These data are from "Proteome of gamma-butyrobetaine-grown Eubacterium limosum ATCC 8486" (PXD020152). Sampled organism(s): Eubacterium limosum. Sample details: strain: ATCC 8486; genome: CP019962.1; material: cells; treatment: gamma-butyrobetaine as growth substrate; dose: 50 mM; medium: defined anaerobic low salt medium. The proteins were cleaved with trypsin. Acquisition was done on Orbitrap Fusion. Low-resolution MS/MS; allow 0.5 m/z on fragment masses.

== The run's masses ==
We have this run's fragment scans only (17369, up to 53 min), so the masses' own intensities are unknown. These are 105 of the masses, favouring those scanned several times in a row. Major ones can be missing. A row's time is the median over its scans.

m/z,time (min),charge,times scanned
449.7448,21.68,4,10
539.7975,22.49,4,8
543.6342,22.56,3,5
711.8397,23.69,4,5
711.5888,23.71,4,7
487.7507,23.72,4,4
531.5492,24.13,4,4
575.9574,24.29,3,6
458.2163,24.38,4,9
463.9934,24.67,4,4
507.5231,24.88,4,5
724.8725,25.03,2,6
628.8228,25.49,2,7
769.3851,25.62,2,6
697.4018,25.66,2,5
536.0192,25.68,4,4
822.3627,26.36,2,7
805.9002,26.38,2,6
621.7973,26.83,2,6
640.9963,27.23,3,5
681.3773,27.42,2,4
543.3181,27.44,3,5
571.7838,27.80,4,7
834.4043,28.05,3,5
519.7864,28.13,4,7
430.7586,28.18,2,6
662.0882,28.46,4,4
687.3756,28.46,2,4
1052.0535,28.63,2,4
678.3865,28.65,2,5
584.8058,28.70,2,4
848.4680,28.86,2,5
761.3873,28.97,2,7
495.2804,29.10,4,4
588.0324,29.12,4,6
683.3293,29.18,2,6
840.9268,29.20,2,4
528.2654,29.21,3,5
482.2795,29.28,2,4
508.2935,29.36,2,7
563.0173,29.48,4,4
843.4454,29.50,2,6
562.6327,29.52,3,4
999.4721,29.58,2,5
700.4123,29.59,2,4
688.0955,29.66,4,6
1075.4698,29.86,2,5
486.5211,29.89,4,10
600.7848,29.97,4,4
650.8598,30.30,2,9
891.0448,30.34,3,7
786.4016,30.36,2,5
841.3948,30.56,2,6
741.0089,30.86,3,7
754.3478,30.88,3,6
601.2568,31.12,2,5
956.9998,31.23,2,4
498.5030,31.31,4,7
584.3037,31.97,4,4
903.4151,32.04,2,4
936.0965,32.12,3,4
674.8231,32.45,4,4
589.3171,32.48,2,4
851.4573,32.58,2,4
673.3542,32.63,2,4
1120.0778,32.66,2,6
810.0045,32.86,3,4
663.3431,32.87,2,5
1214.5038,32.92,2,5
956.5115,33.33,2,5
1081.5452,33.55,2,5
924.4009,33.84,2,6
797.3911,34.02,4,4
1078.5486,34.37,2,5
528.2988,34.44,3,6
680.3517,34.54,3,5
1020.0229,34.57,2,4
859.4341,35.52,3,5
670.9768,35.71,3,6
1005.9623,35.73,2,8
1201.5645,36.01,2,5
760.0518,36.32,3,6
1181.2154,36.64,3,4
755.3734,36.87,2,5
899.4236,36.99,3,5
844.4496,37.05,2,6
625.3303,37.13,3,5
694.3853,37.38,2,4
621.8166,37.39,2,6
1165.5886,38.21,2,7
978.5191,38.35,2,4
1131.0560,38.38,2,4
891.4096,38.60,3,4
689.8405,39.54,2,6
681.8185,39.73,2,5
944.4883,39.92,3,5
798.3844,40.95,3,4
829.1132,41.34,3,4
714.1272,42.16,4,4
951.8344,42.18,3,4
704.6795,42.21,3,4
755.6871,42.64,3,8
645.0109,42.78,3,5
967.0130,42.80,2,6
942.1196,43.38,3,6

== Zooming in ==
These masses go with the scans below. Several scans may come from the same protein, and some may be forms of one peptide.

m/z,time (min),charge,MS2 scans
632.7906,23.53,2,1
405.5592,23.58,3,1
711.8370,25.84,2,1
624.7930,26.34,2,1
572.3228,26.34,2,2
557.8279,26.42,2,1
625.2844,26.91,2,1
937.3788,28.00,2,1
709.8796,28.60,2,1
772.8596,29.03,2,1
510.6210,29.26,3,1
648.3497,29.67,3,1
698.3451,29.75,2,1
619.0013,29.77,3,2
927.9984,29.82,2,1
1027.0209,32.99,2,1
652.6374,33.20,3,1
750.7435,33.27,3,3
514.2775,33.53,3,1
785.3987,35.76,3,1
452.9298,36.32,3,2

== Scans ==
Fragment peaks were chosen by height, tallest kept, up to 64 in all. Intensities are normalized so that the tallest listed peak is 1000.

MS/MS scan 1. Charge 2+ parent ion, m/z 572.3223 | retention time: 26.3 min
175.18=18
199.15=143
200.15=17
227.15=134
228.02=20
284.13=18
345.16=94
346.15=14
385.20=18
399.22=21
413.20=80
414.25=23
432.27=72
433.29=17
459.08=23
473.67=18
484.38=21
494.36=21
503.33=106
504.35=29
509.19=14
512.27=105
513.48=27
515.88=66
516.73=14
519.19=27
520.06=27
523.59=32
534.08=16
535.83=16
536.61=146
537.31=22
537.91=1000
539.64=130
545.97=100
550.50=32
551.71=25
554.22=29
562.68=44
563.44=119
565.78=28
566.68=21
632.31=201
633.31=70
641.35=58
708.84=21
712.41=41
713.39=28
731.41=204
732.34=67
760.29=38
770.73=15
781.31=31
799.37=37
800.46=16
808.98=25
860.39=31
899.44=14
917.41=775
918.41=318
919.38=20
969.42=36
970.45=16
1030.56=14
Rank 1: IIGEVEASGIR
Probability: 99%
Protein: NADH dehydrogenase (B2M23_16040, A0AAC9W4I4)
Matched peaks:
175.18=18 (?)
199.15=143 (a(2))
200.15=17 (?)
227.15=134 (b(2))
228.02=20 (?)
284.13=18 (b(3))
345.16=94 (y(3))
346.15=14 (?)
385.20=18 (?)
399.22=21 (?)
413.20=80 (b(4))
414.25=23 (?)
432.27=72 (y(4))
433.29=17 (y(4) M+1)
459.08=23 (?)
473.67=18 (?)
484.38=21 (a(5))
494.36=21 (b(5)-H2O)
503.33=106 (y(5))
504.35=29 (y(5) M+1)
509.19=14 (?)
512.27=105 (b(5))
513.48=27 (?)
515.88=66 (y(10)^2)
516.73=14 (?)
519.19=27 (?)
520.06=27 (?)
523.59=32 (?)
534.08=16 (?)
535.83=16 (?)
536.61=146 (?)
537.31=22 (?)
537.91=1000 (?)
539.64=130 (?)
545.97=100 (?)
550.50=32 (?)
551.71=25 (?)
554.22=29 (?)
562.68=44 (?)
563.44=119 (prec-H2O^2)
565.78=28 (?)
566.68=21 (?)
632.31=201 (y(6))
633.31=70 (y(6) M+1)
641.35=58 (b(6))
708.84=21 (?)
712.41=41 (b(7))
713.39=28 (?)
731.41=204 (y(7))
732.34=67 (y(7) M+1)
760.29=38 (?)
770.73=15 (?)
781.31=31 (b(8)-H2O)
799.37=37 (b(8))
800.46=16 (b(8) M+1)
808.98=25 (?)
860.39=31 (y(8))
899.44=14 (y(9)-H2O)
917.41=775 (y(9))
918.41=318 (y(9) M+1)
919.38=20 (?)
969.42=36 (b(10))
970.45=16 (b(10) M+1)
1030.56=14 (?)

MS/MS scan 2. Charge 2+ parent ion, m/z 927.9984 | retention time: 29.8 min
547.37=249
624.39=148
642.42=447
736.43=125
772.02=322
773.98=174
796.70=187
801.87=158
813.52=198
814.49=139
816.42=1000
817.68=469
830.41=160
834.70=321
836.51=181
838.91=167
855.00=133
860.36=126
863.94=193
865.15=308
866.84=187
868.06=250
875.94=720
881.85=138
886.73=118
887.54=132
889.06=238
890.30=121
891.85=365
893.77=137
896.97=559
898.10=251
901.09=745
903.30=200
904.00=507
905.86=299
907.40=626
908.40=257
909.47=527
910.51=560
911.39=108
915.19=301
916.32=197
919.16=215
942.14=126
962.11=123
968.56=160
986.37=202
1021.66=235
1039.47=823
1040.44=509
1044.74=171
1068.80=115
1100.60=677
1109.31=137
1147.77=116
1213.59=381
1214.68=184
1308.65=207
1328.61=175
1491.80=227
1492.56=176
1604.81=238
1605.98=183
Rank 1: HLIYDIGGGIPGDRPFK
Probability: 99%
Protein: NADH dehydrogenase (B2M23_16040, A0AAC9W4I4)
Matched peaks:
547.37=249 (y(4))
624.39=148 (b(5)-H2O)
642.42=447 (b(5))
736.43=125 (?)
772.02=322 (?)
773.98=174 (?)
796.70=187 (?)
801.87=158 (?)
813.52=198 (?)
814.49=139 (?)
816.42=1000 (y(7))
817.68=469 (?)
830.41=160 (?)
834.70=321 (?)
836.51=181 (?)
838.91=167 (?)
855.00=133 (?)
860.36=126 (?)
863.94=193 (?)
865.15=308 (?)
866.84=187 (?)
868.06=250 (?)
875.94=720 (?)
881.85=138 (?)
886.73=118 (?)
887.54=132 (?)
889.06=238 (?)
890.30=121 (?)
891.85=365 (?)
893.77=137 (?)
896.97=559 (?)
898.10=251 (?)
901.09=745 (?)
903.30=200 (?)
904.00=507 (?)
905.86=299 (?)
907.40=626 (?)
908.40=257 (?)
909.47=527 (?)
910.51=560 (?)
911.39=108 (?)
915.19=301 (?)
916.32=197 (?)
919.16=215 (prec-H2O^2)
942.14=126 (?)
962.11=123 (?)
968.56=160 (y(9)-H2O)
986.37=202 (y(9))
1021.66=235 (b(10)-H2O)
1039.47=823 (b(10))
1040.44=509 (b(10) M+1)
1044.74=171 (?)
1068.80=115 (?)
1100.60=677 (y(11))
1109.31=137 (?)
1147.77=116 (?)
1213.59=381 (y(12))
1214.68=184 (y(12) M+1)
1308.65=207 (b(13))
1328.61=175 (y(13))
1491.80=227 (y(14))
1492.56=176 (?)
1604.81=238 (y(15))
1605.98=183 (y(15) M+1)

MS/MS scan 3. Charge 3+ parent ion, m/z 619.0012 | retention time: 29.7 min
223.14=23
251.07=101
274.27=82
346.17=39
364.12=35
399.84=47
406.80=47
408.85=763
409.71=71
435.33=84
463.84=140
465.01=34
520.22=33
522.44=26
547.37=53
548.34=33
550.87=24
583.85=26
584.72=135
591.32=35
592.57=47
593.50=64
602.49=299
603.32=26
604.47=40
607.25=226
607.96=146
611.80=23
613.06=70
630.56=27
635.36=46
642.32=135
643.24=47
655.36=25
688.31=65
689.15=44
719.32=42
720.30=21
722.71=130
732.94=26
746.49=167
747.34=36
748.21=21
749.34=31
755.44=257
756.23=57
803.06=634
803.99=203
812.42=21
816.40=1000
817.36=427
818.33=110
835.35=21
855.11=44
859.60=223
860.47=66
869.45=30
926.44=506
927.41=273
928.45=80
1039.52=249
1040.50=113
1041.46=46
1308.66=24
The same neutral mass as scan 2, in a different charge state and at about the same time. The peaks in common include scan 2's b(5), b(10), b(13), y(4) and y(7).
Rank 1: HLIYDIGGGIPGDRPFK
Probability: 99%
Protein: NADH dehydrogenase (B2M23_16040, A0AAC9W4I4)
Matched peaks:
223.14=23 (a(2))
251.07=101 (b(2))
274.27=82 (y(4)^2)
346.17=39 (b(3)-H2O)
364.12=35 (b(3))
399.84=47 (?)
406.80=47 (b(7)^2)
408.85=763 (y(7)^2)
409.71=71 (?)
435.33=84 (b(8)^2)
463.84=140 (b(9)^2)
465.01=34 (?)
520.22=33 (b(10)^2)
522.44=26 (y(10)^2)
547.37=53 (y(4))
548.34=33 (?)
550.87=24 (y(11)^2)
583.85=26 (?)
584.72=135 (?)
591.32=35 (?)
592.57=47 (?)
593.50=64 (?)
602.49=299 (?)
603.32=26 (?)
604.47=40 (?)
607.25=226 (y(12)^2)
607.96=146 (?)
611.80=23 (?)
613.06=70 (?)
630.56=27 (?)
635.36=46 (?)
642.32=135 (b(5))
643.24=47 (b(5) M+1)
655.36=25 (?)
688.31=65 (?)
689.15=44 (?)
719.32=42 (y(6))
720.30=21 (y(6) M+1)
722.71=130 (?)
732.94=26 (b(14)^2)
746.49=167 (y(14)^2)
747.34=36 (?)
748.21=21 (?)
749.34=31 (?)
755.44=257 (b(6))
756.23=57 (?)
803.06=634 (y(15)^2)
803.99=203 (?)
812.42=21 (b(7))
816.40=1000 (y(7))
817.36=427 (y(7) M+1)
818.33=110 (?)
835.35=21 (?)
855.11=44 (b(16)^2)
859.60=223 (y(16)^2)
860.47=66 (?)
869.45=30 (b(8))
926.44=506 (b(9))
927.41=273 (b(9) M+1)
928.45=80 (?)
1039.52=249 (b(10))
1040.50=113 (b(10) M+1)
1041.46=46 (?)
1308.66=24 (b(13))

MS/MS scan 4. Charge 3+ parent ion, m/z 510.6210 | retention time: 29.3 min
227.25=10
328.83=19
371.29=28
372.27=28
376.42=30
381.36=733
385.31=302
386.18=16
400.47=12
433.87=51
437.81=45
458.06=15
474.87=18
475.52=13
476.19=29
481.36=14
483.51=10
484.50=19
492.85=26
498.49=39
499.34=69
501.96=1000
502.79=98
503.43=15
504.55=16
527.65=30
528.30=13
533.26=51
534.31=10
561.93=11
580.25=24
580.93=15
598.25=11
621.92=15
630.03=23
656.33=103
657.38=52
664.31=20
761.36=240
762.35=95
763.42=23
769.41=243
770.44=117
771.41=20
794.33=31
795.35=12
Rank 1: RTGLVEIPMGSTLR
Probability: 99%
Protein: NADH dehydrogenase (B2M23_16040, A0AAC9W4I4)
Matched peaks:
227.25=10 (?)
328.83=19 (?)
371.29=28 (y(3)-H2O)
372.27=28 (?)
376.42=30 (?)
381.36=733 (y(7)^2)
385.31=302 (b(7)^2)
386.18=16 (?)
400.47=12 (?)
433.87=51 (b(8)^2)
437.81=45 (y(8)^2)
458.06=15 (?)
474.87=18 (?)
475.52=13 (?)
476.19=29 (y(4))
481.36=14 (?)
483.51=10 (?)
484.50=19 (?)
492.85=26 (?)
498.49=39 (?)
499.34=69 (?)
501.96=1000 (y(9)^2)
502.79=98 (?)
503.43=15 (?)
504.55=16 (?)
527.65=30 (?)
528.30=13 (?)
533.26=51 (y(5))
534.31=10 (y(5) M+1)
561.93=11 (?)
580.25=24 (?)
580.93=15 (?)
598.25=11 (?)
621.92=15 (?)
630.03=23 (?)
656.33=103 (b(6))
657.38=52 (b(6) M+1)
664.31=20 (y(6))
761.36=240 (y(7))
762.35=95 (y(7) M+1)
763.42=23 (?)
769.41=243 (b(7))
770.44=117 (b(7) M+1)
771.41=20 (?)
794.33=31 (?)
795.35=12 (?)

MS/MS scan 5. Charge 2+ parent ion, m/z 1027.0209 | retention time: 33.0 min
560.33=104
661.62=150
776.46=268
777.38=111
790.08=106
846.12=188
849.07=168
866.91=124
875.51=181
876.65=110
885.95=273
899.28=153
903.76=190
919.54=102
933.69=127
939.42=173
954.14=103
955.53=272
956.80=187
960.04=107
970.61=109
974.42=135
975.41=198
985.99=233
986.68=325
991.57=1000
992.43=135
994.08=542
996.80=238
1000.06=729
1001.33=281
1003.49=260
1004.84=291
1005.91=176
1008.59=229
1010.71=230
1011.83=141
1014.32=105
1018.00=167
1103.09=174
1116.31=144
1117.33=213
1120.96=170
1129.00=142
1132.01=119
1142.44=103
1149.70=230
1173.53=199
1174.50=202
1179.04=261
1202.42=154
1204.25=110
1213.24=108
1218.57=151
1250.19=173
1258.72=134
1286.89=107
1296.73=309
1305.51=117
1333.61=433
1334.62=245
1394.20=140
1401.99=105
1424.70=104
Rank 1: SVSAFEVC[+57.0215]GLQVDTASGVVK
Probability: 90%
Protein: Stage 0 sporulation protein A homolog (B2M23_09690, A0AAC9QUA3)
Matched peaks:
560.33=104 (y(6))
661.62=150 (?)
776.46=268 (y(8))
777.38=111 (y(8) M+1)
790.08=106 (?)
846.12=188 (?)
849.07=168 (?)
866.91=124 (?)
875.51=181 (y(9))
876.65=110 (y(9) M+1)
885.95=273 (?)
899.28=153 (?)
903.76=190 (?)
919.54=102 (?)
933.69=127 (?)
939.42=173 (?)
954.14=103 (?)
955.53=272 (?)
956.80=187 (?)
960.04=107 (?)
970.61=109 (?)
974.42=135 (?)
975.41=198 (?)
985.99=233 (?)
986.68=325 (?)
991.57=1000 (?)
992.43=135 (?)
994.08=542 (?)
996.80=238 (?)
1000.06=729 (?)
1001.33=281 (?)
1003.49=260 (y(10))
1004.84=291 (?)
1005.91=176 (?)
1008.59=229 (?)
1010.71=230 (?)
1011.83=141 (?)
1014.32=105 (?)
1018.00=167 (prec-H2O^2)
1103.09=174 (?)
1116.31=144 (?)
1117.33=213 (?)
1120.96=170 (?)
1129.00=142 (?)
1132.01=119 (?)
1142.44=103 (?)
1149.70=230 (?)
1173.53=199 (y(12))
1174.50=202 (?)
1179.04=261 (?)
1202.42=154 (?)
1204.25=110 (?)
1213.24=108 (?)
1218.57=151 (?)
1250.19=173 (?)
1258.72=134 (?)
1286.89=107 (?)
1296.73=309 (?)
1305.51=117 (?)
1333.61=433 (y(13))
1334.62=245 (y(13) M+1)
1394.20=140 (?)
1401.99=105 (?)
1424.70=104 (?)

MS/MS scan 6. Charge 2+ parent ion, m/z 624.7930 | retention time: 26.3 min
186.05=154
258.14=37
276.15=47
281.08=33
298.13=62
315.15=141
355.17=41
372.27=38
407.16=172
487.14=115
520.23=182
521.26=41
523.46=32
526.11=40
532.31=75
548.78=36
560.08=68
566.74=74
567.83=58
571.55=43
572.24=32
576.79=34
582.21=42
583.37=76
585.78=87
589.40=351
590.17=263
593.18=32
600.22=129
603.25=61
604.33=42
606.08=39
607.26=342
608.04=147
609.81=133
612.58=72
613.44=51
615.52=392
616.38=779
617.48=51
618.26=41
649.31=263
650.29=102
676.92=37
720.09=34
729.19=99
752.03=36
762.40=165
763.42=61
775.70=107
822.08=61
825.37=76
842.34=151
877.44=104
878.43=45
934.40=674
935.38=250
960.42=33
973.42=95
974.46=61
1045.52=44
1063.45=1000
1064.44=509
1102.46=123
Rank 1: GQEGDIELMEK
Probability: 99%
Protein: NADH dehydrogenase (B2M23_16040, A0AAC9W4I4)
Matched peaks:
186.05=154 (b(2))
258.14=37 (y(2)-H2O)
276.15=47 (y(2))
281.08=33 (?)
298.13=62 (b(3)-NH3)
315.15=141 (b(3))
355.17=41 (b(4)-NH3)
372.27=38 (?)
407.16=172 (y(3))
487.14=115 (b(5))
520.23=182 (y(4))
521.26=41 (y(4) M+1)
523.46=32 (?)
526.11=40 (?)
532.31=75 (y(9)^2)
548.78=36 (?)
560.08=68 (?)
566.74=74 (?)
567.83=58 (?)
571.55=43 (?)
572.24=32 (a(6))
576.79=34 (?)
582.21=42 (b(6)-H2O)
583.37=76 (?)
585.78=87 (?)
589.40=351 (?)
590.17=263 (?)
593.18=32 (?)
600.22=129 (b(6))
603.25=61 (?)
604.33=42 (?)
606.08=39 (?)
607.26=342 (?)
608.04=147 (?)
609.81=133 (?)
612.58=72 (?)
613.44=51 (?)
615.52=392 (prec-H2O^2)
616.38=779 (?)
617.48=51 (?)
618.26=41 (?)
649.31=263 (y(5))
650.29=102 (y(5) M+1)
676.92=37 (?)
720.09=34 (?)
729.19=99 (b(7))
752.03=36 (?)
762.40=165 (y(6))
763.42=61 (y(6) M+1)
775.70=107 (?)
822.08=61 (?)
825.37=76 (b(8)-NH3)
842.34=151 (b(8))
877.44=104 (y(7))
878.43=45 (y(7) M+1)
934.40=674 (y(8))
935.38=250 (y(8) M+1)
960.42=33 (?)
973.42=95 (b(9))
974.46=61 (b(9) M+1)
1045.52=44 (y(9)-H2O)
1063.45=1000 (y(9))
1064.44=509 (y(9) M+1)
1102.46=123 (b(10))

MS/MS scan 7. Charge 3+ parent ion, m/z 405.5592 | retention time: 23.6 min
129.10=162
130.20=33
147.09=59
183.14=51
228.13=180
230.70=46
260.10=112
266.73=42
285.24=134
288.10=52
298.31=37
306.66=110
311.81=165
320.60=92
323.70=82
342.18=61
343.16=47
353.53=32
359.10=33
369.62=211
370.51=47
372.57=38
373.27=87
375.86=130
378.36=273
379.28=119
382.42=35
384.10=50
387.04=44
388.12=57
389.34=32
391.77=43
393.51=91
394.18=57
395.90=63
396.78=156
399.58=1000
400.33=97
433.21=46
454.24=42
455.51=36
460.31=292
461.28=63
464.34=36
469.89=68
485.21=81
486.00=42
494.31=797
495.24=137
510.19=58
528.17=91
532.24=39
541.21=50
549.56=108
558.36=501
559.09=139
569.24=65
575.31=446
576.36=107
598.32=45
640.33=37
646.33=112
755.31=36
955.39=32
Rank 1: VKPEDADSIIK
Probability: 99%
Protein: NADH dehydrogenase (B2M23_16040, A0AAC9W4I4)
Matched peaks:
129.10=162 (y(1)-H2O)
130.20=33 (?)
147.09=59 (y(1))
183.14=51 (?)
228.13=180 (b(2))
230.70=46 (y(4)^2)
260.10=112 (y(2))
266.73=42 (?)
285.24=134 (b(5)^2)
288.10=52 (y(5)^2)
298.31=37 (?)
306.66=110 (?)
311.81=165 (b(6)-H2O^2)
320.60=92 (b(6)^2)
323.70=82 (y(6)^2)
342.18=61 (?)
343.16=47 (?)
353.53=32 (?)
359.10=33 (?)
369.62=211 (b(7)-NH3^2 or b(7)-H2O^2)
370.51=47 (?)
372.57=38 (?)
373.27=87 (y(3))
375.86=130 (?)
378.36=273 (b(7)^2)
379.28=119 (?)
382.42=35 (?)
384.10=50 (?)
387.04=44 (?)
388.12=57 (?)
389.34=32 (?)
391.77=43 (?)
393.51=91 (?)
394.18=57 (?)
395.90=63 (?)
396.78=156 (?)
399.58=1000 (prec-H2O^3)
400.33=97 (?)
433.21=46 (?)
454.24=42 (b(4))
455.51=36 (?)
460.31=292 (y(4))
461.28=63 (y(4) M+1)
464.34=36 (?)
469.89=68 (?)
485.21=81 (y(9)-H2O^2)
486.00=42 (?)
494.31=797 (y(9)^2)
495.24=137 (?)
510.19=58 (?)
528.17=91 (?)
532.24=39 (?)
541.21=50 (?)
549.56=108 (?)
558.36=501 (y(10)^2)
559.09=139 (?)
569.24=65 (b(5))
575.31=446 (y(5))
576.36=107 (y(5) M+1)
598.32=45 (?)
640.33=37 (b(6))
646.33=112 (y(6))
755.31=36 (b(7))
955.39=32 (b(9))

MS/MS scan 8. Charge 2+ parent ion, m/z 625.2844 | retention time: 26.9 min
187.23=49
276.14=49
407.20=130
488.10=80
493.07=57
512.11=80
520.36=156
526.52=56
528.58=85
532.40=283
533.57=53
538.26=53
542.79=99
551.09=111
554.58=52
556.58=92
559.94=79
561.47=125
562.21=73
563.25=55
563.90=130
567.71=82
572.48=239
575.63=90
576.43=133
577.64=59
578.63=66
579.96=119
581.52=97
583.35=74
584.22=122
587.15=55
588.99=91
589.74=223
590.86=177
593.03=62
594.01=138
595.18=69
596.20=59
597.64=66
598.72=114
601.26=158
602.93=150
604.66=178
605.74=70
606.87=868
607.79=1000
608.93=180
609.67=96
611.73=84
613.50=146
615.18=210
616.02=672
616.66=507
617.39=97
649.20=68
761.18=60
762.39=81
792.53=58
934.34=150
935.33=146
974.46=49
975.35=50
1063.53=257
Compared with scan 6, this peptide measures about 0.98 Da heavier. Recurring here: that scan's y(2), y(3), y(4), y(5), y(6), y(8), y(9) and y(9)^2.
Rank 1: GQ[+0.9840]EGDIELMEK
Probability: 95%
Protein: NADH dehydrogenase (B2M23_16040, A0AAC9W4I4)
Matched peaks:
187.23=49 (b(2))
276.14=49 (y(2))
407.20=130 (y(3))
488.10=80 (b(5))
493.07=57 (?)
512.11=80 (?)
520.36=156 (y(4))
526.52=56 (?)
528.58=85 (?)
532.40=283 (y(9)^2)
533.57=53 (?)
538.26=53 (?)
542.79=99 (?)
551.09=111 (?)
554.58=52 (?)
556.58=92 (?)
559.94=79 (?)
561.47=125 (?)
562.21=73 (?)
563.25=55 (?)
563.90=130 (?)
567.71=82 (?)
572.48=239 (?)
575.63=90 (?)
576.43=133 (?)
577.64=59 (?)
578.63=66 (?)
579.96=119 (?)
581.52=97 (?)
583.35=74 (b(6)-H2O)
584.22=122 (b(6)-NH3)
587.15=55 (?)
588.99=91 (?)
589.74=223 (?)
590.86=177 (?)
593.03=62 (?)
594.01=138 (?)
595.18=69 (?)
596.20=59 (?)
597.64=66 (?)
598.72=114 (?)
601.26=158 (b(6))
602.93=150 (?)
604.66=178 (?)
605.74=70 (?)
606.87=868 (?)
607.79=1000 (?)
608.93=180 (?)
609.67=96 (?)
611.73=84 (?)
613.50=146 (?)
615.18=210 (?)
616.02=672 (prec-H2O^2)
616.66=507 (?)
617.39=97 (?)
649.20=68 (y(5))
761.18=60 (?)
762.39=81 (y(6))
792.53=58 (?)
934.34=150 (y(8))
935.33=146 (?)
974.46=49 (b(9))
975.35=50 (?)
1063.53=257 (y(9))

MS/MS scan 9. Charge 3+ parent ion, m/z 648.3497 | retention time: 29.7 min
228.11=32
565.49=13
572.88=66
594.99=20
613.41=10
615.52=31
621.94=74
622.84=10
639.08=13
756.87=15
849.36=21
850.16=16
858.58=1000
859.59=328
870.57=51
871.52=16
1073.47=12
Rank 1: VKPEDADSIIKDTVLDGK
Probability: 60%
Other possibilities: other - 40%
Protein: NADH dehydrogenase (B2M23_16040, A0AAC9W4I4), if the peptide is right
Matched peaks:
228.11=32 (b(2))
565.49=13 (?)
572.88=66 (y(16)^3)
594.99=20 (?)
613.41=10 (?)
615.52=31 (?)
621.94=74 (?)
622.84=10 (?)
639.08=13 (?)
756.87=15 (?)
849.36=21 (y(16)-H2O^2)
850.16=16 (?)
858.58=1000 (y(16)^2)
859.59=328 (?)
870.57=51 (b(16)^2)
871.52=16 (?)
1073.47=12 (?)

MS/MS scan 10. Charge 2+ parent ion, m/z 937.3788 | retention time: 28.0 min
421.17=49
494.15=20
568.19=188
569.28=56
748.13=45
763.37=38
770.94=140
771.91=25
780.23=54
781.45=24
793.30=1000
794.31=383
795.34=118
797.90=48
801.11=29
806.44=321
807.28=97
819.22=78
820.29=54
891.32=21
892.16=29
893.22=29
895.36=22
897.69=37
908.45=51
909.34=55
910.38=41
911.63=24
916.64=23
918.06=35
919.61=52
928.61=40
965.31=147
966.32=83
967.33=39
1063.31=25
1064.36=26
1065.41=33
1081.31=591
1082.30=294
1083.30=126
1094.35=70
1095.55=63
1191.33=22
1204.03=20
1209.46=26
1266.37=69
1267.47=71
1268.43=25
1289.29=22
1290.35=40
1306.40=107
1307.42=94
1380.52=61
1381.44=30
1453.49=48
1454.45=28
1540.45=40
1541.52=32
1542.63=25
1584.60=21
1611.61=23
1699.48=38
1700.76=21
Rank 1: YVAC[+57.0215]NGDEGDPGAFMDR
Probability: 99%
Protein: NADH dehydrogenase (B2M23_16040, A0AAC9W4I4)
Matched peaks:
421.17=49 (y(3))
494.15=20 (b(4))
568.19=188 (y(4))
569.28=56 (y(4) M+1)
748.13=45 (?)
763.37=38 (?)
770.94=140 (y(14)^2)
771.91=25 (?)
780.23=54 (b(7))
781.45=24 (?)
793.30=1000 (y(7))
794.31=383 (y(7) M+1)
795.34=118 (?)
797.90=48 (?)
801.11=29 (?)
806.44=321 (y(15)^2)
807.28=97 (?)
819.22=78 (?)
820.29=54 (?)
891.32=21 (?)
892.16=29 (b(8)-NH3)
893.22=29 (?)
895.36=22 (?)
897.69=37 (?)
908.45=51 (y(8))
909.34=55 (b(8))
910.38=41 (b(8) M+1)
911.63=24 (?)
916.64=23 (?)
918.06=35 (?)
919.61=52 (?)
928.61=40 (?)
965.31=147 (y(9))
966.32=83 (b(9))
967.33=39 (b(9) M+1)
1063.31=25 (b(10)-H2O)
1064.36=26 (b(10)-NH3)
1065.41=33 (?)
1081.31=591 (b(10))
1082.30=294 (b(10) M+1)
1083.30=126 (?)
1094.35=70 (y(10))
1095.55=63 (?)
1191.33=22 (y(11)-H2O)
1204.03=20 (?)
1209.46=26 (y(11))
1266.37=69 (y(12))
1267.47=71 (?)
1268.43=25 (?)
1289.29=22 (?)
1290.35=40 (?)
1306.40=107 (b(13))
1307.42=94 (b(13) M+1)
1380.52=61 (y(13))
1381.44=30 (y(13) M+1)
1453.49=48 (b(14))
1454.45=28 (b(14) M+1)
1540.45=40 (y(14))
1541.52=32 (y(14) M+1)
1542.63=25 (?)
1584.60=21 (b(15))
1611.61=23 (y(15))
1699.48=38 (b(16))
1700.76=21 (?)

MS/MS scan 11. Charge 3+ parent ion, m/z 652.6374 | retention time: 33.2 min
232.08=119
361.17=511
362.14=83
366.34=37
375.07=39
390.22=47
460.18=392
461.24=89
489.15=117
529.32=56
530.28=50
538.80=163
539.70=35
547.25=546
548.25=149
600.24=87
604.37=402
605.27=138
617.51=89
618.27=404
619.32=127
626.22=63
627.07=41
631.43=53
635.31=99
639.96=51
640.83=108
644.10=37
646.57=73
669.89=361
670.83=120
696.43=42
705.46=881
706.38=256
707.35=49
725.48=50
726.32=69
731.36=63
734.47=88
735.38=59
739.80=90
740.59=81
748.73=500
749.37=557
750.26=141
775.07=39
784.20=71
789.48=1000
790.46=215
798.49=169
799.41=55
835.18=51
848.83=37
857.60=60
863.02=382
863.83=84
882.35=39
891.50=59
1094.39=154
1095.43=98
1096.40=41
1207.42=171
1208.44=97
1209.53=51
Rank 1: GGGAFVC[+57.0215]GESTALMASVEGR
Probability: 99%
Protein: NADH dehydrogenase (B2M23_16040, A0AAC9W4I4)
Matched peaks:
232.08=119 (y(2))
361.17=511 (y(3))
362.14=83 (?)
366.34=37 (?)
375.07=39 (y(7)^2)
390.22=47 (b(5))
460.18=392 (y(4))
461.24=89 (?)
489.15=117 (b(6))
529.32=56 (?)
530.28=50 (?)
538.80=163 (b(12)-H2O^2)
539.70=35 (?)
547.25=546 (y(5))
548.25=149 (y(5) M+1)
600.24=87 (y(6)-H2O)
604.37=402 (b(13)^2)
605.27=138 (?)
617.51=89 (?)
618.27=404 (y(6))
619.32=127 (y(6) M+1)
626.22=63 (y(12)^2)
627.07=41 (?)
631.43=53 (?)
635.31=99 (?)
639.96=51 (?)
640.83=108 (?)
644.10=37 (?)
646.57=73 (?)
669.89=361 (b(14)^2)
670.83=120 (?)
696.43=42 (b(15)-H2O^2)
705.46=881 (b(15)^2)
706.38=256 (?)
707.35=49 (?)
725.48=50 (?)
726.32=69 (?)
731.36=63 (y(7)-H2O)
734.47=88 (y(14)^2)
735.38=59 (?)
739.80=90 (b(16)-H2O^2)
740.59=81 (?)
748.73=500 (b(16)^2)
749.37=557 (y(7))
750.26=141 (y(7) M+1)
775.07=39 (?)
784.20=71 (?)
789.48=1000 (b(17)-H2O^2)
790.46=215 (?)
798.49=169 (b(17)^2)
799.41=55 (?)
835.18=51 (b(9))
848.83=37 (?)
857.60=60 (y(16)^2)
863.02=382 (b(18)^2)
863.83=84 (?)
882.35=39 (b(19)-H2O^2)
891.50=59 (b(19)^2)
1094.39=154 (b(12))
1095.43=98 (b(12) M+1)
1096.40=41 (?)
1207.42=171 (b(13))
1208.44=97 (b(13) M+1)
1209.53=51 (?)

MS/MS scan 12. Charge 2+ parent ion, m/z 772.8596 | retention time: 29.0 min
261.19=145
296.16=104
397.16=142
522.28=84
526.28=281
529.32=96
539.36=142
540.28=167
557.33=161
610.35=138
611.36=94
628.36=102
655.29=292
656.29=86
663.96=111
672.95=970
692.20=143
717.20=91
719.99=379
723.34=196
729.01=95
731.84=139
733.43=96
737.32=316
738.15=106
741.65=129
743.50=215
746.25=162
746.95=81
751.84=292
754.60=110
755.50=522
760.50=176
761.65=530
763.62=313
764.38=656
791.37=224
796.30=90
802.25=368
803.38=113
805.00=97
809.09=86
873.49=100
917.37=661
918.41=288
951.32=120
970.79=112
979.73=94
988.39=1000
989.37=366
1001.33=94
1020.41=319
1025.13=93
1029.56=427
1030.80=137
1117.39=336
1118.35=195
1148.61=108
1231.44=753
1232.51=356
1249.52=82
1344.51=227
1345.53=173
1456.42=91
Rank 1: VTINEADFEESYK
Probability: 99%
Protein: Band 7 domain-containing protein (B2M23_00160, A0AAC9W0M6)
Matched peaks:
261.19=145 (?)
296.16=104 (b(3)-H2O)
397.16=142 (y(3))
522.28=84 (?)
526.28=281 (y(4))
529.32=96 (a(5))
539.36=142 (?)
540.28=167 (b(5)-NH3)
557.33=161 (b(5))
610.35=138 (b(6)-H2O)
611.36=94 (?)
628.36=102 (b(6))
655.29=292 (y(5))
656.29=86 (y(5) M+1)
663.96=111 (?)
672.95=970 (y(11)^2)
692.20=143 (?)
717.20=91 (?)
719.99=379 (?)
723.34=196 (y(12)^2)
729.01=95 (?)
731.84=139 (?)
733.43=96 (?)
737.32=316 (?)
738.15=106 (?)
741.65=129 (?)
743.50=215 (?)
746.25=162 (?)
746.95=81 (?)
751.84=292 (?)
754.60=110 (?)
755.50=522 (?)
760.50=176 (?)
761.65=530 (?)
763.62=313 (prec-H2O^2)
764.38=656 (?)
791.37=224 (?)
796.30=90 (?)
802.25=368 (y(6))
803.38=113 (y(6) M+1)
805.00=97 (?)
809.09=86 (?)
873.49=100 (?)
917.37=661 (y(7))
918.41=288 (y(7) M+1)
951.32=120 (?)
970.79=112 (?)
979.73=94 (?)
988.39=1000 (y(8))
989.37=366 (y(8) M+1)
1001.33=94 (b(9)-H2O)
1020.41=319 (?)
1025.13=93 (?)
1029.56=427 (?)
1030.80=137 (?)
1117.39=336 (y(9))
1118.35=195 (y(9) M+1)
1148.61=108 (b(10))
1231.44=753 (y(10))
1232.51=356 (y(10) M+1)
1249.52=82 (?)
1344.51=227 (y(11))
1345.53=173 (y(11) M+1)
1456.42=91 (?)

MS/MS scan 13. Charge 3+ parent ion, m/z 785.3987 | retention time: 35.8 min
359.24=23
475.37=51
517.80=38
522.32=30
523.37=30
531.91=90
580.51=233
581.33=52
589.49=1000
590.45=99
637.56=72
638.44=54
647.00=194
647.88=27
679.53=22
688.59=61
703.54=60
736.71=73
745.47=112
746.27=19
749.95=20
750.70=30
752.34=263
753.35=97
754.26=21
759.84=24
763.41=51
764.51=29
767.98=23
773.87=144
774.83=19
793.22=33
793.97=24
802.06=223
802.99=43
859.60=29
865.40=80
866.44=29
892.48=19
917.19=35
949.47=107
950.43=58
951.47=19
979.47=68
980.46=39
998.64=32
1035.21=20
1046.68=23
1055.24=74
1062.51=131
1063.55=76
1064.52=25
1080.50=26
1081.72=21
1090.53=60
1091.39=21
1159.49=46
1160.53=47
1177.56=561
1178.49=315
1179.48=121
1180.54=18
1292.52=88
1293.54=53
Rank 1: WVLHNIGEIDPTNIDDYIAR
Probability: 99%
Protein: NADH dehydrogenase (B2M23_16040, A0AAC9W4I4)
Matched peaks:
359.24=23 (y(3))
475.37=51 (b(8)^2)
517.80=38 (?)
522.32=30 (y(4))
523.37=30 (?)
531.91=90 (b(9)^2)
580.51=233 (b(10)-H2O^2 or y(10)-H2O^2)
581.33=52 (?)
589.49=1000 (y(10)^2 or b(10)^2)
590.45=99 (?)
637.56=72 (?)
638.44=54 (?)
647.00=194 (y(11)^2)
647.88=27 (?)
679.53=22 (?)
688.59=61 (?)
703.54=60 (y(12)^2)
736.71=73 (?)
745.47=112 (b(13)^2 or b(6)-H2O)
746.27=19 (?)
749.95=20 (?)
750.70=30 (?)
752.34=263 (y(6))
753.35=97 (y(6) M+1)
754.26=21 (?)
759.84=24 (?)
763.41=51 (b(6))
764.51=29 (b(6) M+1)
767.98=23 (y(13)^2)
773.87=144 (?)
774.83=19 (?)
793.22=33 (?)
793.97=24 (?)
802.06=223 (b(14)^2)
802.99=43 (?)
859.60=29 (b(15)^2)
865.40=80 (y(7))
866.44=29 (y(7) M+1)
892.48=19 (?)
917.19=35 (?)
949.47=107 (b(8))
950.43=58 (b(8) M+1)
951.47=19 (?)
979.47=68 (y(8))
980.46=39 (y(8) M+1)
998.64=32 (b(17)^2)
1035.21=20 (y(18)^2)
1046.68=23 (?)
1055.24=74 (b(18)^2)
1062.51=131 (b(9))
1063.55=76 (?)
1064.52=25 (?)
1080.50=26 (y(9))
1081.72=21 (?)
1090.53=60 (b(19)^2)
1091.39=21 (?)
1159.49=46 (?)
1160.53=47 (?)
1177.56=561 (y(10) or b(10))
1178.49=315 (?)
1179.48=121 (?)
1180.54=18 (?)
1292.52=88 (y(11))
1293.54=53 (y(11) M+1)

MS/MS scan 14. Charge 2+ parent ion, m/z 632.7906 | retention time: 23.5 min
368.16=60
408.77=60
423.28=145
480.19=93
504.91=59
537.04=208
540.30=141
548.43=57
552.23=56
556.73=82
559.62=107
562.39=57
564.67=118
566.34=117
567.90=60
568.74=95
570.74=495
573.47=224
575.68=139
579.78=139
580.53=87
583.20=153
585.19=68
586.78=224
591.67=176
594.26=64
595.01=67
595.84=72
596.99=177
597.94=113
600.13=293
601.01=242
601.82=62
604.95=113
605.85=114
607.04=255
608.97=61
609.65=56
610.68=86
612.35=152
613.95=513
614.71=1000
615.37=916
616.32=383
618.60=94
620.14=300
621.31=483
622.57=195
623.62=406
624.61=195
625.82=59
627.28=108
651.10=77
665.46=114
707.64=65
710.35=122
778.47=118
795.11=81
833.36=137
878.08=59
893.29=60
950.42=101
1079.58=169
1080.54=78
Relative to scan 6, the neutral mass is about 16.00 Da heavier. Recurring here: that scan's b(6). Moved by the same mass: that scan's y(3) to 423.28, y(5) to 665.46, y(6) to 778.47, y(8) to 950.42, y(9) to 1079.58.
Rank 1: GQEGDIELM[+15.9949]EK
Probability: 90%
Protein: NADH dehydrogenase (B2M23_16040, A0AAC9W4I4)
Matched peaks:
368.16=60 (?)
408.77=60 (?)
423.28=145 (y(3))
480.19=93 (?)
504.91=59 (?)
537.04=208 (?)
540.30=141 (y(9)^2)
548.43=57 (?)
552.23=56 (?)
556.73=82 (?)
559.62=107 (?)
562.39=57 (?)
564.67=118 (?)
566.34=117 (?)
567.90=60 (?)
568.74=95 (?)
570.74=495 (?)
573.47=224 (?)
575.68=139 (?)
579.78=139 (?)
580.53=87 (?)
583.20=153 (?)
585.19=68 (?)
586.78=224 (?)
591.67=176 (?)
594.26=64 (?)
595.01=67 (?)
595.84=72 (?)
596.99=177 (?)
597.94=113 (?)
600.13=293 (b(6))
601.01=242 (?)
601.82=62 (?)
604.95=113 (?)
605.85=114 (?)
607.04=255 (?)
608.97=61 (?)
609.65=56 (?)
610.68=86 (?)
612.35=152 (?)
613.95=513 (?)
614.71=1000 (?)
615.37=916 (?)
616.32=383 (?)
618.60=94 (?)
620.14=300 (?)
621.31=483 (?)
622.57=195 (?)
623.62=406 (prec-H2O^2)
624.61=195 (?)
625.82=59 (?)
627.28=108 (?)
651.10=77 (?)
665.46=114 (y(5))
707.64=65 (?)
710.35=122 (?)
778.47=118 (y(6))
795.11=81 (?)
833.36=137 (?)
878.08=59 (?)
893.29=60 (?)
950.42=101 (y(8))
1079.58=169 (y(9))
1080.54=78 (y(9) M+1)

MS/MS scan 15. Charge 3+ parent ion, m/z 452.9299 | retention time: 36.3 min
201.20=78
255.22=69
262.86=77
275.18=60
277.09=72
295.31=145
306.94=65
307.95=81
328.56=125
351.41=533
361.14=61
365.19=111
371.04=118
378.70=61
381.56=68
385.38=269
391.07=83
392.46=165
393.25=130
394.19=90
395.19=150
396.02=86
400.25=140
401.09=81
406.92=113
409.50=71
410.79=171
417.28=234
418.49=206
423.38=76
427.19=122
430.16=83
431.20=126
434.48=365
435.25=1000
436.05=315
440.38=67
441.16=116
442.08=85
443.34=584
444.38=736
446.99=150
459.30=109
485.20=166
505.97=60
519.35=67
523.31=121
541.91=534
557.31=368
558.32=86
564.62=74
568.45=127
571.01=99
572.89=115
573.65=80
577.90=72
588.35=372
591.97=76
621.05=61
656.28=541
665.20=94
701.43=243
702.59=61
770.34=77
Rank 1: AN[+0.9840]GSLLVLEALQK
Probability: 95%
Protein: NADH dehydrogenase (B2M23_16040, A0AAC9W4I4)
Matched peaks:
201.20=78 (?)
255.22=69 (?)
262.86=77 (?)
275.18=60 (y(2))
277.09=72 (?)
295.31=145 (?)
306.94=65 (?)
307.95=81 (?)
328.56=125 (?)
351.41=533 (y(6)^2)
361.14=61 (?)
365.19=111 (?)
371.04=118 (?)
378.70=61 (?)
381.56=68 (?)
385.38=269 (b(8)^2)
391.07=83 (?)
392.46=165 (?)
393.25=130 (?)
394.19=90 (?)
395.19=150 (?)
396.02=86 (?)
400.25=140 (?)
401.09=81 (?)
406.92=113 (?)
409.50=71 (?)
410.79=171 (?)
417.28=234 (?)
418.49=206 (?)
423.38=76 (?)
427.19=122 (b(5)-NH3)
430.16=83 (?)
431.20=126 (?)
434.48=365 (?)
435.25=1000 (?)
436.05=315 (?)
440.38=67 (?)
441.16=116 (?)
442.08=85 (?)
443.34=584 (?)
444.38=736 (?)
446.99=150 (prec-H2O^3)
459.30=109 (y(4))
485.20=166 (b(10)^2)
505.97=60 (?)
519.35=67 (?)
523.31=121 (?)
541.91=534 (b(11)^2)
557.31=368 (b(6) or y(10)^2)
558.32=86 (?)
564.62=74 (?)
568.45=127 (?)
571.01=99 (?)
572.89=115 (?)
573.65=80 (?)
577.90=72 (?)
588.35=372 (y(5))
591.97=76 (?)
621.05=61 (?)
656.28=541 (b(7))
665.20=94 (?)
701.43=243 (y(6))
702.59=61 (y(6) M+1)
770.34=77 (?)

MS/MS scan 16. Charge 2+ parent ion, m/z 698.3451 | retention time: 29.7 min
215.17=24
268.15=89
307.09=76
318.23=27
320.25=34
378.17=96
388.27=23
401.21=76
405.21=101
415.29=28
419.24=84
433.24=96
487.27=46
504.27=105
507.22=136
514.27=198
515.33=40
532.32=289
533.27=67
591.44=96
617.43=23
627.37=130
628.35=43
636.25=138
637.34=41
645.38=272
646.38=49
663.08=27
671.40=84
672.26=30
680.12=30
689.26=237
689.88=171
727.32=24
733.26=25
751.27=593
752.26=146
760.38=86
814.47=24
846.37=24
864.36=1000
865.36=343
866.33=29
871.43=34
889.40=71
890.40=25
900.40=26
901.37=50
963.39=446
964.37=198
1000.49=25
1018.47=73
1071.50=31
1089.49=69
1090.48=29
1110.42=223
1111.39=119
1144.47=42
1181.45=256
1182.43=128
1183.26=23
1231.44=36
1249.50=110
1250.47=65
Rank 1: LTAFVIDEEAC[+57.0215]K
Probability: 99%
Protein: NADH dehydrogenase (B2M23_16040, A0AAC9W4I4)
Matched peaks:
215.17=24 (b(2))
268.15=89 (b(3)-H2O)
307.09=76 (y(2))
318.23=27 (?)
320.25=34 (?)
378.17=96 (y(3))
388.27=23 (?)
401.21=76 (?)
405.21=101 (a(4))
415.29=28 (b(4)-H2O)
419.24=84 (?)
433.24=96 (b(4))
487.27=46 (?)
504.27=105 (a(5))
507.22=136 (y(4))
514.27=198 (b(5)-H2O)
515.33=40 (b(5)-H2O M+1)
532.32=289 (b(5))
533.27=67 (b(5) M+1)
591.44=96 (y(10)^2)
617.43=23 (a(6))
627.37=130 (b(6)-H2O)
628.35=43 (b(6)-H2O M+1)
636.25=138 (y(5))
637.34=41 (y(5) M+1)
645.38=272 (b(6))
646.38=49 (b(6) M+1)
663.08=27 (?)
671.40=84 (?)
672.26=30 (?)
680.12=30 (?)
689.26=237 (prec-H2O^2)
689.88=171 (?)
727.32=24 (?)
733.26=25 (y(6)-H2O)
751.27=593 (y(6))
752.26=146 (y(6) M+1)
760.38=86 (b(7))
814.47=24 (?)
846.37=24 (y(7)-H2O)
864.36=1000 (y(7))
865.36=343 (y(7) M+1)
866.33=29 (?)
871.43=34 (b(8)-H2O)
889.40=71 (b(8))
890.40=25 (b(8) M+1)
900.40=26 (?)
901.37=50 (?)
963.39=446 (y(8))
964.37=198 (y(8) M+1)
1000.49=25 (b(9)-H2O)
1018.47=73 (b(9))
1071.50=31 (b(10)-H2O)
1089.49=69 (b(10))
1090.48=29 (b(10) M+1)
1110.42=223 (y(9))
1111.39=119 (y(9) M+1)
1144.47=42 (?)
1181.45=256 (y(10))
1182.43=128 (y(10) M+1)
1183.26=23 (?)
1231.44=36 (?)
1249.50=110 (b(11))
1250.47=65 (b(11) M+1)

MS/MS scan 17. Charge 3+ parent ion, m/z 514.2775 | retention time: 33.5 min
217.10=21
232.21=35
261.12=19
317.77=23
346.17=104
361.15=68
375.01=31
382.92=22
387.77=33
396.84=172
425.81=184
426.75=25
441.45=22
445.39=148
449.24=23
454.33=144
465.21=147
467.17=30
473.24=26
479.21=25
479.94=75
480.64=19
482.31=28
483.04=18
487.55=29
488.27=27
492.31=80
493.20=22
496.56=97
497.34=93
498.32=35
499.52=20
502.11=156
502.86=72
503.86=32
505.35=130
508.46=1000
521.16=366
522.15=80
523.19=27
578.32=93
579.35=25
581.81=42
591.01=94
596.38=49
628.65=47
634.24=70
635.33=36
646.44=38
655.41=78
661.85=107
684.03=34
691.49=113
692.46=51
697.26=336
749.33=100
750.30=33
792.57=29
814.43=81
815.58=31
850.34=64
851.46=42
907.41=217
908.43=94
Rank 1: HLLTILTDIC[+57.0215]EGR
Probability: 99%
Protein: NADH dehydrogenase (B2M23_16040, A0AAC9W4I4)
Matched peaks:
217.10=21 (?)
232.21=35 (y(2))
261.12=19 (?)
317.77=23 (?)
346.17=104 (b(6)^2 or b(3)-H2O)
361.15=68 (y(3))
375.01=31 (?)
382.92=22 (?)
387.77=33 (?)
396.84=172 (b(7)^2)
425.81=184 (y(7)^2)
426.75=25 (?)
441.45=22 (?)
445.39=148 (b(8)-H2O^2)
449.24=23 (?)
454.33=144 (b(8)^2)
465.21=147 (b(4))
467.17=30 (?)
473.24=26 (?)
479.21=25 (?)
479.94=75 (?)
480.64=19 (?)
482.31=28 (y(8)^2)
483.04=18 (?)
487.55=29 (?)
488.27=27 (?)
492.31=80 (?)
493.20=22 (?)
496.56=97 (?)
497.34=93 (?)
498.32=35 (?)
499.52=20 (?)
502.11=156 (?)
502.86=72 (?)
503.86=32 (?)
505.35=130 (?)
508.46=1000 (prec-H2O^3)
521.16=366 (y(4))
522.15=80 (y(4) M+1)
523.19=27 (?)
578.32=93 (b(5))
579.35=25 (b(5) M+1)
581.81=42 (?)
591.01=94 (b(10)^2)
596.38=49 (?)
628.65=47 (?)
634.24=70 (y(5))
635.33=36 (y(5) M+1)
646.44=38 (?)
655.41=78 (b(11)^2)
661.85=107 (?)
684.03=34 (?)
691.49=113 (b(6))
692.46=51 (b(6) M+1)
697.26=336 (?)
749.33=100 (y(6))
750.30=33 (y(6) M+1)
792.57=29 (b(7))
814.43=81 (?)
815.58=31 (?)
850.34=64 (y(7))
851.46=42 (y(7) M+1)
907.41=217 (b(8))
908.43=94 (b(8) M+1)

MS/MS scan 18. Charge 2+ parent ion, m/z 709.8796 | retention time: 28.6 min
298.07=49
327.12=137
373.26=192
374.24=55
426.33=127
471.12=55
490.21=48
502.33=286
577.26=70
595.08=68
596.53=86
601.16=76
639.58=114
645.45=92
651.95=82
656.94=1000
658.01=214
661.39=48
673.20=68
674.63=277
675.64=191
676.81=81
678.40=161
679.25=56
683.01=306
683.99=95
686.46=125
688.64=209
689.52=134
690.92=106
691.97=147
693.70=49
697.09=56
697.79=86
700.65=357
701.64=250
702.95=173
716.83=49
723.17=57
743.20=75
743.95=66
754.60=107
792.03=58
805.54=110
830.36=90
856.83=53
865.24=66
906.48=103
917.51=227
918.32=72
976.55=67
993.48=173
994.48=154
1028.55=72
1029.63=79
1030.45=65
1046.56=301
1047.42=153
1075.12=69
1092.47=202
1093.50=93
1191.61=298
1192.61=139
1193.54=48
Rank 1: NIVVSYQIEPEK
Probability: 99%
Protein: Band 7 domain-containing protein (B2M23_00160, A0AAC9W0M6)
Matched peaks:
298.07=49 (?)
327.12=137 (b(3))
373.26=192 (y(3))
374.24=55 (y(3) M+1)
426.33=127 (b(4))
471.12=55 (?)
490.21=48 (?)
502.33=286 (y(4))
577.26=70 (?)
595.08=68 (?)
596.53=86 (y(10)^2)
601.16=76 (?)
639.58=114 (?)
645.45=92 (?)
651.95=82 (?)
656.94=1000 (?)
658.01=214 (?)
661.39=48 (?)
673.20=68 (?)
674.63=277 (?)
675.64=191 (?)
676.81=81 (?)
678.40=161 (?)
679.25=56 (?)
683.01=306 (?)
683.99=95 (?)
686.46=125 (?)
688.64=209 (?)
689.52=134 (?)
690.92=106 (?)
691.97=147 (?)
693.70=49 (?)
697.09=56 (?)
697.79=86 (?)
700.65=357 (prec-H2O^2)
701.64=250 (?)
702.95=173 (?)
716.83=49 (?)
723.17=57 (?)
743.20=75 (y(6))
743.95=66 (?)
754.60=107 (?)
792.03=58 (?)
805.54=110 (?)
830.36=90 (?)
856.83=53 (?)
865.24=66 (?)
906.48=103 (y(7))
917.51=227 (b(8))
918.32=72 (b(8) M+1)
976.55=67 (y(8)-NH3)
993.48=173 (y(8))
994.48=154 (?)
1028.55=72 (b(9)-H2O)
1029.63=79 (b(9)-NH3)
1030.45=65 (b(9)-NH3 M+1)
1046.56=301 (b(9))
1047.42=153 (b(9) M+1)
1075.12=69 (?)
1092.47=202 (y(9))
1093.50=93 (y(9) M+1)
1191.61=298 (y(10))
1192.61=139 (y(10) M+1)
1193.54=48 (?)

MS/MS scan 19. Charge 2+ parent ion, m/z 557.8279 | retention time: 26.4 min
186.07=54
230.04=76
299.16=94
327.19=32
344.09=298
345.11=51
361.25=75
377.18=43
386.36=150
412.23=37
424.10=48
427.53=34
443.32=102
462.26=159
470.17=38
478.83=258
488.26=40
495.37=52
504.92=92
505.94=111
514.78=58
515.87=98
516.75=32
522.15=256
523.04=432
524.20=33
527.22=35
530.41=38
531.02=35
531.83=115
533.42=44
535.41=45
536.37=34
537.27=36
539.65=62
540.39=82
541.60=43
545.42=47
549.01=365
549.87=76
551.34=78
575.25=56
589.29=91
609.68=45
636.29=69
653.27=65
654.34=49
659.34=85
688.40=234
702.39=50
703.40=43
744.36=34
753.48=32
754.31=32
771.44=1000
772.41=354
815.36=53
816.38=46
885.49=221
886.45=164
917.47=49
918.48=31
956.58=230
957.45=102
Rank 1: SAANPVLTTIK
Probability: 99%
Protein: NADH dehydrogenase (B2M23_16040, A0AAC9W4I4)
Matched peaks:
186.07=54 (?)
230.04=76 (b(3))
299.16=94 (?)
327.19=32 (b(4)-NH3)
344.09=298 (b(4))
345.11=51 (?)
361.25=75 (y(3))
377.18=43 (?)
386.36=150 (y(7)^2)
412.23=37 (?)
424.10=48 (b(5)-NH3)
427.53=34 (?)
443.32=102 (y(8)^2)
462.26=159 (y(4))
470.17=38 (?)
478.83=258 (y(9)^2)
488.26=40 (?)
495.37=52 (?)
504.92=92 (?)
505.94=111 (?)
514.78=58 (?)
515.87=98 (?)
516.75=32 (?)
522.15=256 (b(6)-H2O)
523.04=432 (?)
524.20=33 (?)
527.22=35 (?)
530.41=38 (?)
531.02=35 (?)
531.83=115 (?)
533.42=44 (?)
535.41=45 (?)
536.37=34 (?)
537.27=36 (?)
539.65=62 (?)
540.39=82 (?)
541.60=43 (?)
545.42=47 (?)
549.01=365 (prec-H2O^2)
549.87=76 (?)
551.34=78 (?)
575.25=56 (y(5))
589.29=91 (?)
609.68=45 (?)
636.29=69 (b(7)-NH3)
653.27=65 (b(7))
654.34=49 (?)
659.34=85 (?)
688.40=234 (?)
702.39=50 (?)
703.40=43 (?)
744.36=34 (?)
753.48=32 (y(7)-H2O)
754.31=32 (?)
771.44=1000 (y(7))
772.41=354 (y(7) M+1)
815.36=53 (?)
816.38=46 (?)
885.49=221 (y(8))
886.45=164 (?)
917.47=49 (?)
918.48=31 (?)
956.58=230 (y(9))
957.45=102 (y(9) M+1)

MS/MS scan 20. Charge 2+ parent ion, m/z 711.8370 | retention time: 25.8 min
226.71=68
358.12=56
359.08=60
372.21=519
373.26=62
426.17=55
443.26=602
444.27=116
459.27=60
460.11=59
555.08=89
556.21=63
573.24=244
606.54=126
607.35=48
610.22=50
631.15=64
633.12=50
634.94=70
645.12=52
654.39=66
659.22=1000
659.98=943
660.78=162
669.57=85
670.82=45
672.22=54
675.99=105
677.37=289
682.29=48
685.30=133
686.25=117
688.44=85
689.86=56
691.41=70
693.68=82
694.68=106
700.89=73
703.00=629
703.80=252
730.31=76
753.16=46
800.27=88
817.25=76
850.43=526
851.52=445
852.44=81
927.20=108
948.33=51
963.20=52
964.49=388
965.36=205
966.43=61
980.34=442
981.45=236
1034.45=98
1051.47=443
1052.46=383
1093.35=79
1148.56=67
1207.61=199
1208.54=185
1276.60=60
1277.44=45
Rank 1: SQNENPFYAPQK
Probability: 99%
Protein: NADH dehydrogenase (B2M23_16040, A0AAC9W4I4)
Matched peaks:
226.71=68 (?)
358.12=56 (?)
359.08=60 (?)
372.21=519 (y(3))
373.26=62 (y(3) M+1)
426.17=55 (?)
443.26=602 (y(4))
444.27=116 (y(4) M+1)
459.27=60 (b(4))
460.11=59 (?)
555.08=89 (b(5)-H2O)
556.21=63 (?)
573.24=244 (b(5))
606.54=126 (?)
607.35=48 (?)
610.22=50 (?)
631.15=64 (?)
633.12=50 (?)
634.94=70 (?)
645.12=52 (?)
654.39=66 (?)
659.22=1000 (?)
659.98=943 (?)
660.78=162 (?)
669.57=85 (?)
670.82=45 (?)
672.22=54 (?)
675.99=105 (?)
677.37=289 (?)
682.29=48 (?)
685.30=133 (?)
686.25=117 (?)
688.44=85 (?)
689.86=56 (?)
691.41=70 (?)
693.68=82 (?)
694.68=106 (?)
700.89=73 (?)
703.00=629 (prec-H2O^2)
703.80=252 (?)
730.31=76 (?)
753.16=46 (?)
800.27=88 (b(7)-NH3)
817.25=76 (b(7))
850.43=526 (y(7))
851.52=445 (?)
852.44=81 (?)
927.20=108 (?)
948.33=51 (?)
963.20=52 (?)
964.49=388 (y(8))
965.36=205 (y(8) M+1)
966.43=61 (?)
980.34=442 (b(8))
981.45=236 (b(8) M+1)
1034.45=98 (b(9)-NH3)
1051.47=443 (b(9))
1052.46=383 (?)
1093.35=79 (?)
1148.56=67 (b(10))
1207.61=199 (y(10))
1208.54=185 (y(10) M+1)
1276.60=60 (b(11))
1277.44=45 (b(11) M+1)

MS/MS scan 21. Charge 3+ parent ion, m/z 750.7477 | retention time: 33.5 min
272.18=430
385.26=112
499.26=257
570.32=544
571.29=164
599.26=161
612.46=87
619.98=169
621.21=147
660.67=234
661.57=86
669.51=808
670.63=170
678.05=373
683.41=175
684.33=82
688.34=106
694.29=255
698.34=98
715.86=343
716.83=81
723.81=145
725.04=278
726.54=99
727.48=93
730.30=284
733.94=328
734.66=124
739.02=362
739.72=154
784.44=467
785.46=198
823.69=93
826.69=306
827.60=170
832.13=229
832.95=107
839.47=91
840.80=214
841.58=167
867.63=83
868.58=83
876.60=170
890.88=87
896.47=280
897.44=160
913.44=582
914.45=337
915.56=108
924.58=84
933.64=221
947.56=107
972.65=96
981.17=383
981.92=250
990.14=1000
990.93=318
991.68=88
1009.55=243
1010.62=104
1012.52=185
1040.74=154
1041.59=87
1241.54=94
Rank 1: GLWNKPTVLNN[+0.9840]VETLANIPR
Probability: 50%
Other possibilities: GLWNKPTVLN[+0.9840]NVETLANIPR - 50%
Same sequence; the site is what is uncertain.
Protein: NADH dehydrogenase (B2M23_16040, A0AAC9W4I4)
Matched peaks under the best match:
272.18=430 (y(2))
385.26=112 (y(3))
499.26=257 (y(4))
570.32=544 (y(5))
571.29=164 (y(5) M+1)
599.26=161 (b(5))
612.46=87 (y(11)-H2O^2)
619.98=169 (b(11)^2)
621.21=147 (?)
660.67=234 (?)
661.57=86 (?)
669.51=808 (b(12)^2)
670.63=170 (?)
678.05=373 (y(12)^2)
683.41=175 (y(6))
684.33=82 (y(6) M+1)
688.34=106 (?)
694.29=255 (y(18)^3)
698.34=98 (?)
715.86=343 (?)
716.83=81 (?)
723.81=145 (?)
725.04=278 (b(13)-H2O^2)
726.54=99 (?)
727.48=93 (?)
730.30=284 (?)
733.94=328 (b(13)^2)
734.66=124 (?)
739.02=362 (?)
739.72=154 (?)
784.44=467 (y(7))
785.46=198 (y(7) M+1)
823.69=93 (?)
826.69=306 (y(15)^2)
827.60=170 (?)
832.13=229 (b(15)-H2O^2)
832.95=107 (?)
839.47=91 (?)
840.80=214 (b(15)^2)
841.58=167 (?)
867.63=83 (b(16)-H2O^2)
868.58=83 (?)
876.60=170 (b(16)^2)
890.88=87 (?)
896.47=280 (b(8))
897.44=160 (b(8) M+1)
913.44=582 (y(8))
914.45=337 (y(8) M+1)
915.56=108 (?)
924.58=84 (b(17)-H2O^2)
933.64=221 (b(17)^2)
947.56=107 (y(17)^2)
972.65=96 (?)
981.17=383 (b(18)-H2O^2)
981.92=250 (?)
990.14=1000 (b(18)^2)
990.93=318 (?)
991.68=88 (?)
1009.55=243 (b(9))
1010.62=104 (b(9) M+1)
1012.52=185 (y(9))
1040.74=154 (y(18)^2)
1041.59=87 (?)
1241.54=94 (y(11))

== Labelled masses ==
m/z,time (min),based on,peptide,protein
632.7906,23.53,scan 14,GQEGDIELM[+15.9949]EK,NADH dehydrogenase (A0AAC9W4I4)
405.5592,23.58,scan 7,VKPEDADSIIK,NADH dehydrogenase (A0AAC9W4I4)
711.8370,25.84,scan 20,SQNENPFYAPQK,NADH dehydrogenase (A0AAC9W4I4)
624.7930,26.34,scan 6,GQEGDIELMEK,NADH dehydrogenase (A0AAC9W4I4)
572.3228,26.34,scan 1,IIGEVEASGIR,NADH dehydrogenase (A0AAC9W4I4)
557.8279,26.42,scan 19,SAANPVLTTIK,NADH dehydrogenase (A0AAC9W4I4)
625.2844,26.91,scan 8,GQ[+0.9840]EGDIELMEK,NADH dehydrogenase (A0AAC9W4I4)
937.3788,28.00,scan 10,YVAC[+57.0215]NGDEGDPGAFMDR,NADH dehydrogenase (A0AAC9W4I4)
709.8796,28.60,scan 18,NIVVSYQIEPEK,Band 7 domain-containing protein (A0AAC9W0M6)
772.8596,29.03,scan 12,VTINEADFEESYK,Band 7 domain-containing protein (A0AAC9W0M6)
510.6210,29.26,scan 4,RTGLVEIPMGSTLR,NADH dehydrogenase (A0AAC9W4I4)
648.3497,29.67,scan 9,VKPEDADSIIKDTVLDGK (uncertain),"NADH dehydrogenase (A0AAC9W4I4), if the peptide is right"
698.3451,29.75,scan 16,LTAFVIDEEAC[+57.0215]K,NADH dehydrogenase (A0AAC9W4I4)
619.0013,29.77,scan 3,HLIYDIGGGIPGDRPFK,NADH dehydrogenase (A0AAC9W4I4)
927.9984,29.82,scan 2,HLIYDIGGGIPGDRPFK,NADH dehydrogenase (A0AAC9W4I4)
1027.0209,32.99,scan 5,SVSAFEVC[+57.0215]GLQVDTASGVVK,Stage 0 sporulation protein A homolog (A0AAC9QUA3)
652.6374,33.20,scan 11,GGGAFVC[+57.0215]GESTALMASVEGR,NADH dehydrogenase (A0AAC9W4I4)
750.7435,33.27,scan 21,GLWNKPTVLNN[+0.9840]VETLANIPR (site uncertain),NADH dehydrogenase (A0AAC9W4I4)
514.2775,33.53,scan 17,HLLTILTDIC[+57.0215]EGR,NADH dehydrogenase (A0AAC9W4I4)
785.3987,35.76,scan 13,WVLHNIGEIDPTNIDDYIAR,NADH dehydrogenase (A0AAC9W4I4)
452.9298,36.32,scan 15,AN[+0.9840]GSLLVLEALQK,NADH dehydrogenase (A0AAC9W4I4)

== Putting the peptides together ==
- Scans 1, 2, 3, 4, 6, 7, 8, 10, 11, 13, 14, 15, 16, 17, 19, 20 and 21: 14 peptides of NADH dehydrogenase (B2M23_16040, A0AAC9W4I4). These scans cover residues 15-27, 69-79, 103-114, 116-135, 152-162, 187-203, 275-294, 309-328, 359-389, 464-487, 503-513 and 536-547 of its 599 residues. Scan 9 may belong here too.
- Scans 12 and 18: 2 peptides of Band 7 domain-containing protein (B2M23_00160, A0AAC9W0M6). These scans cover residues 129-140 and 209-221 of its 297 residues.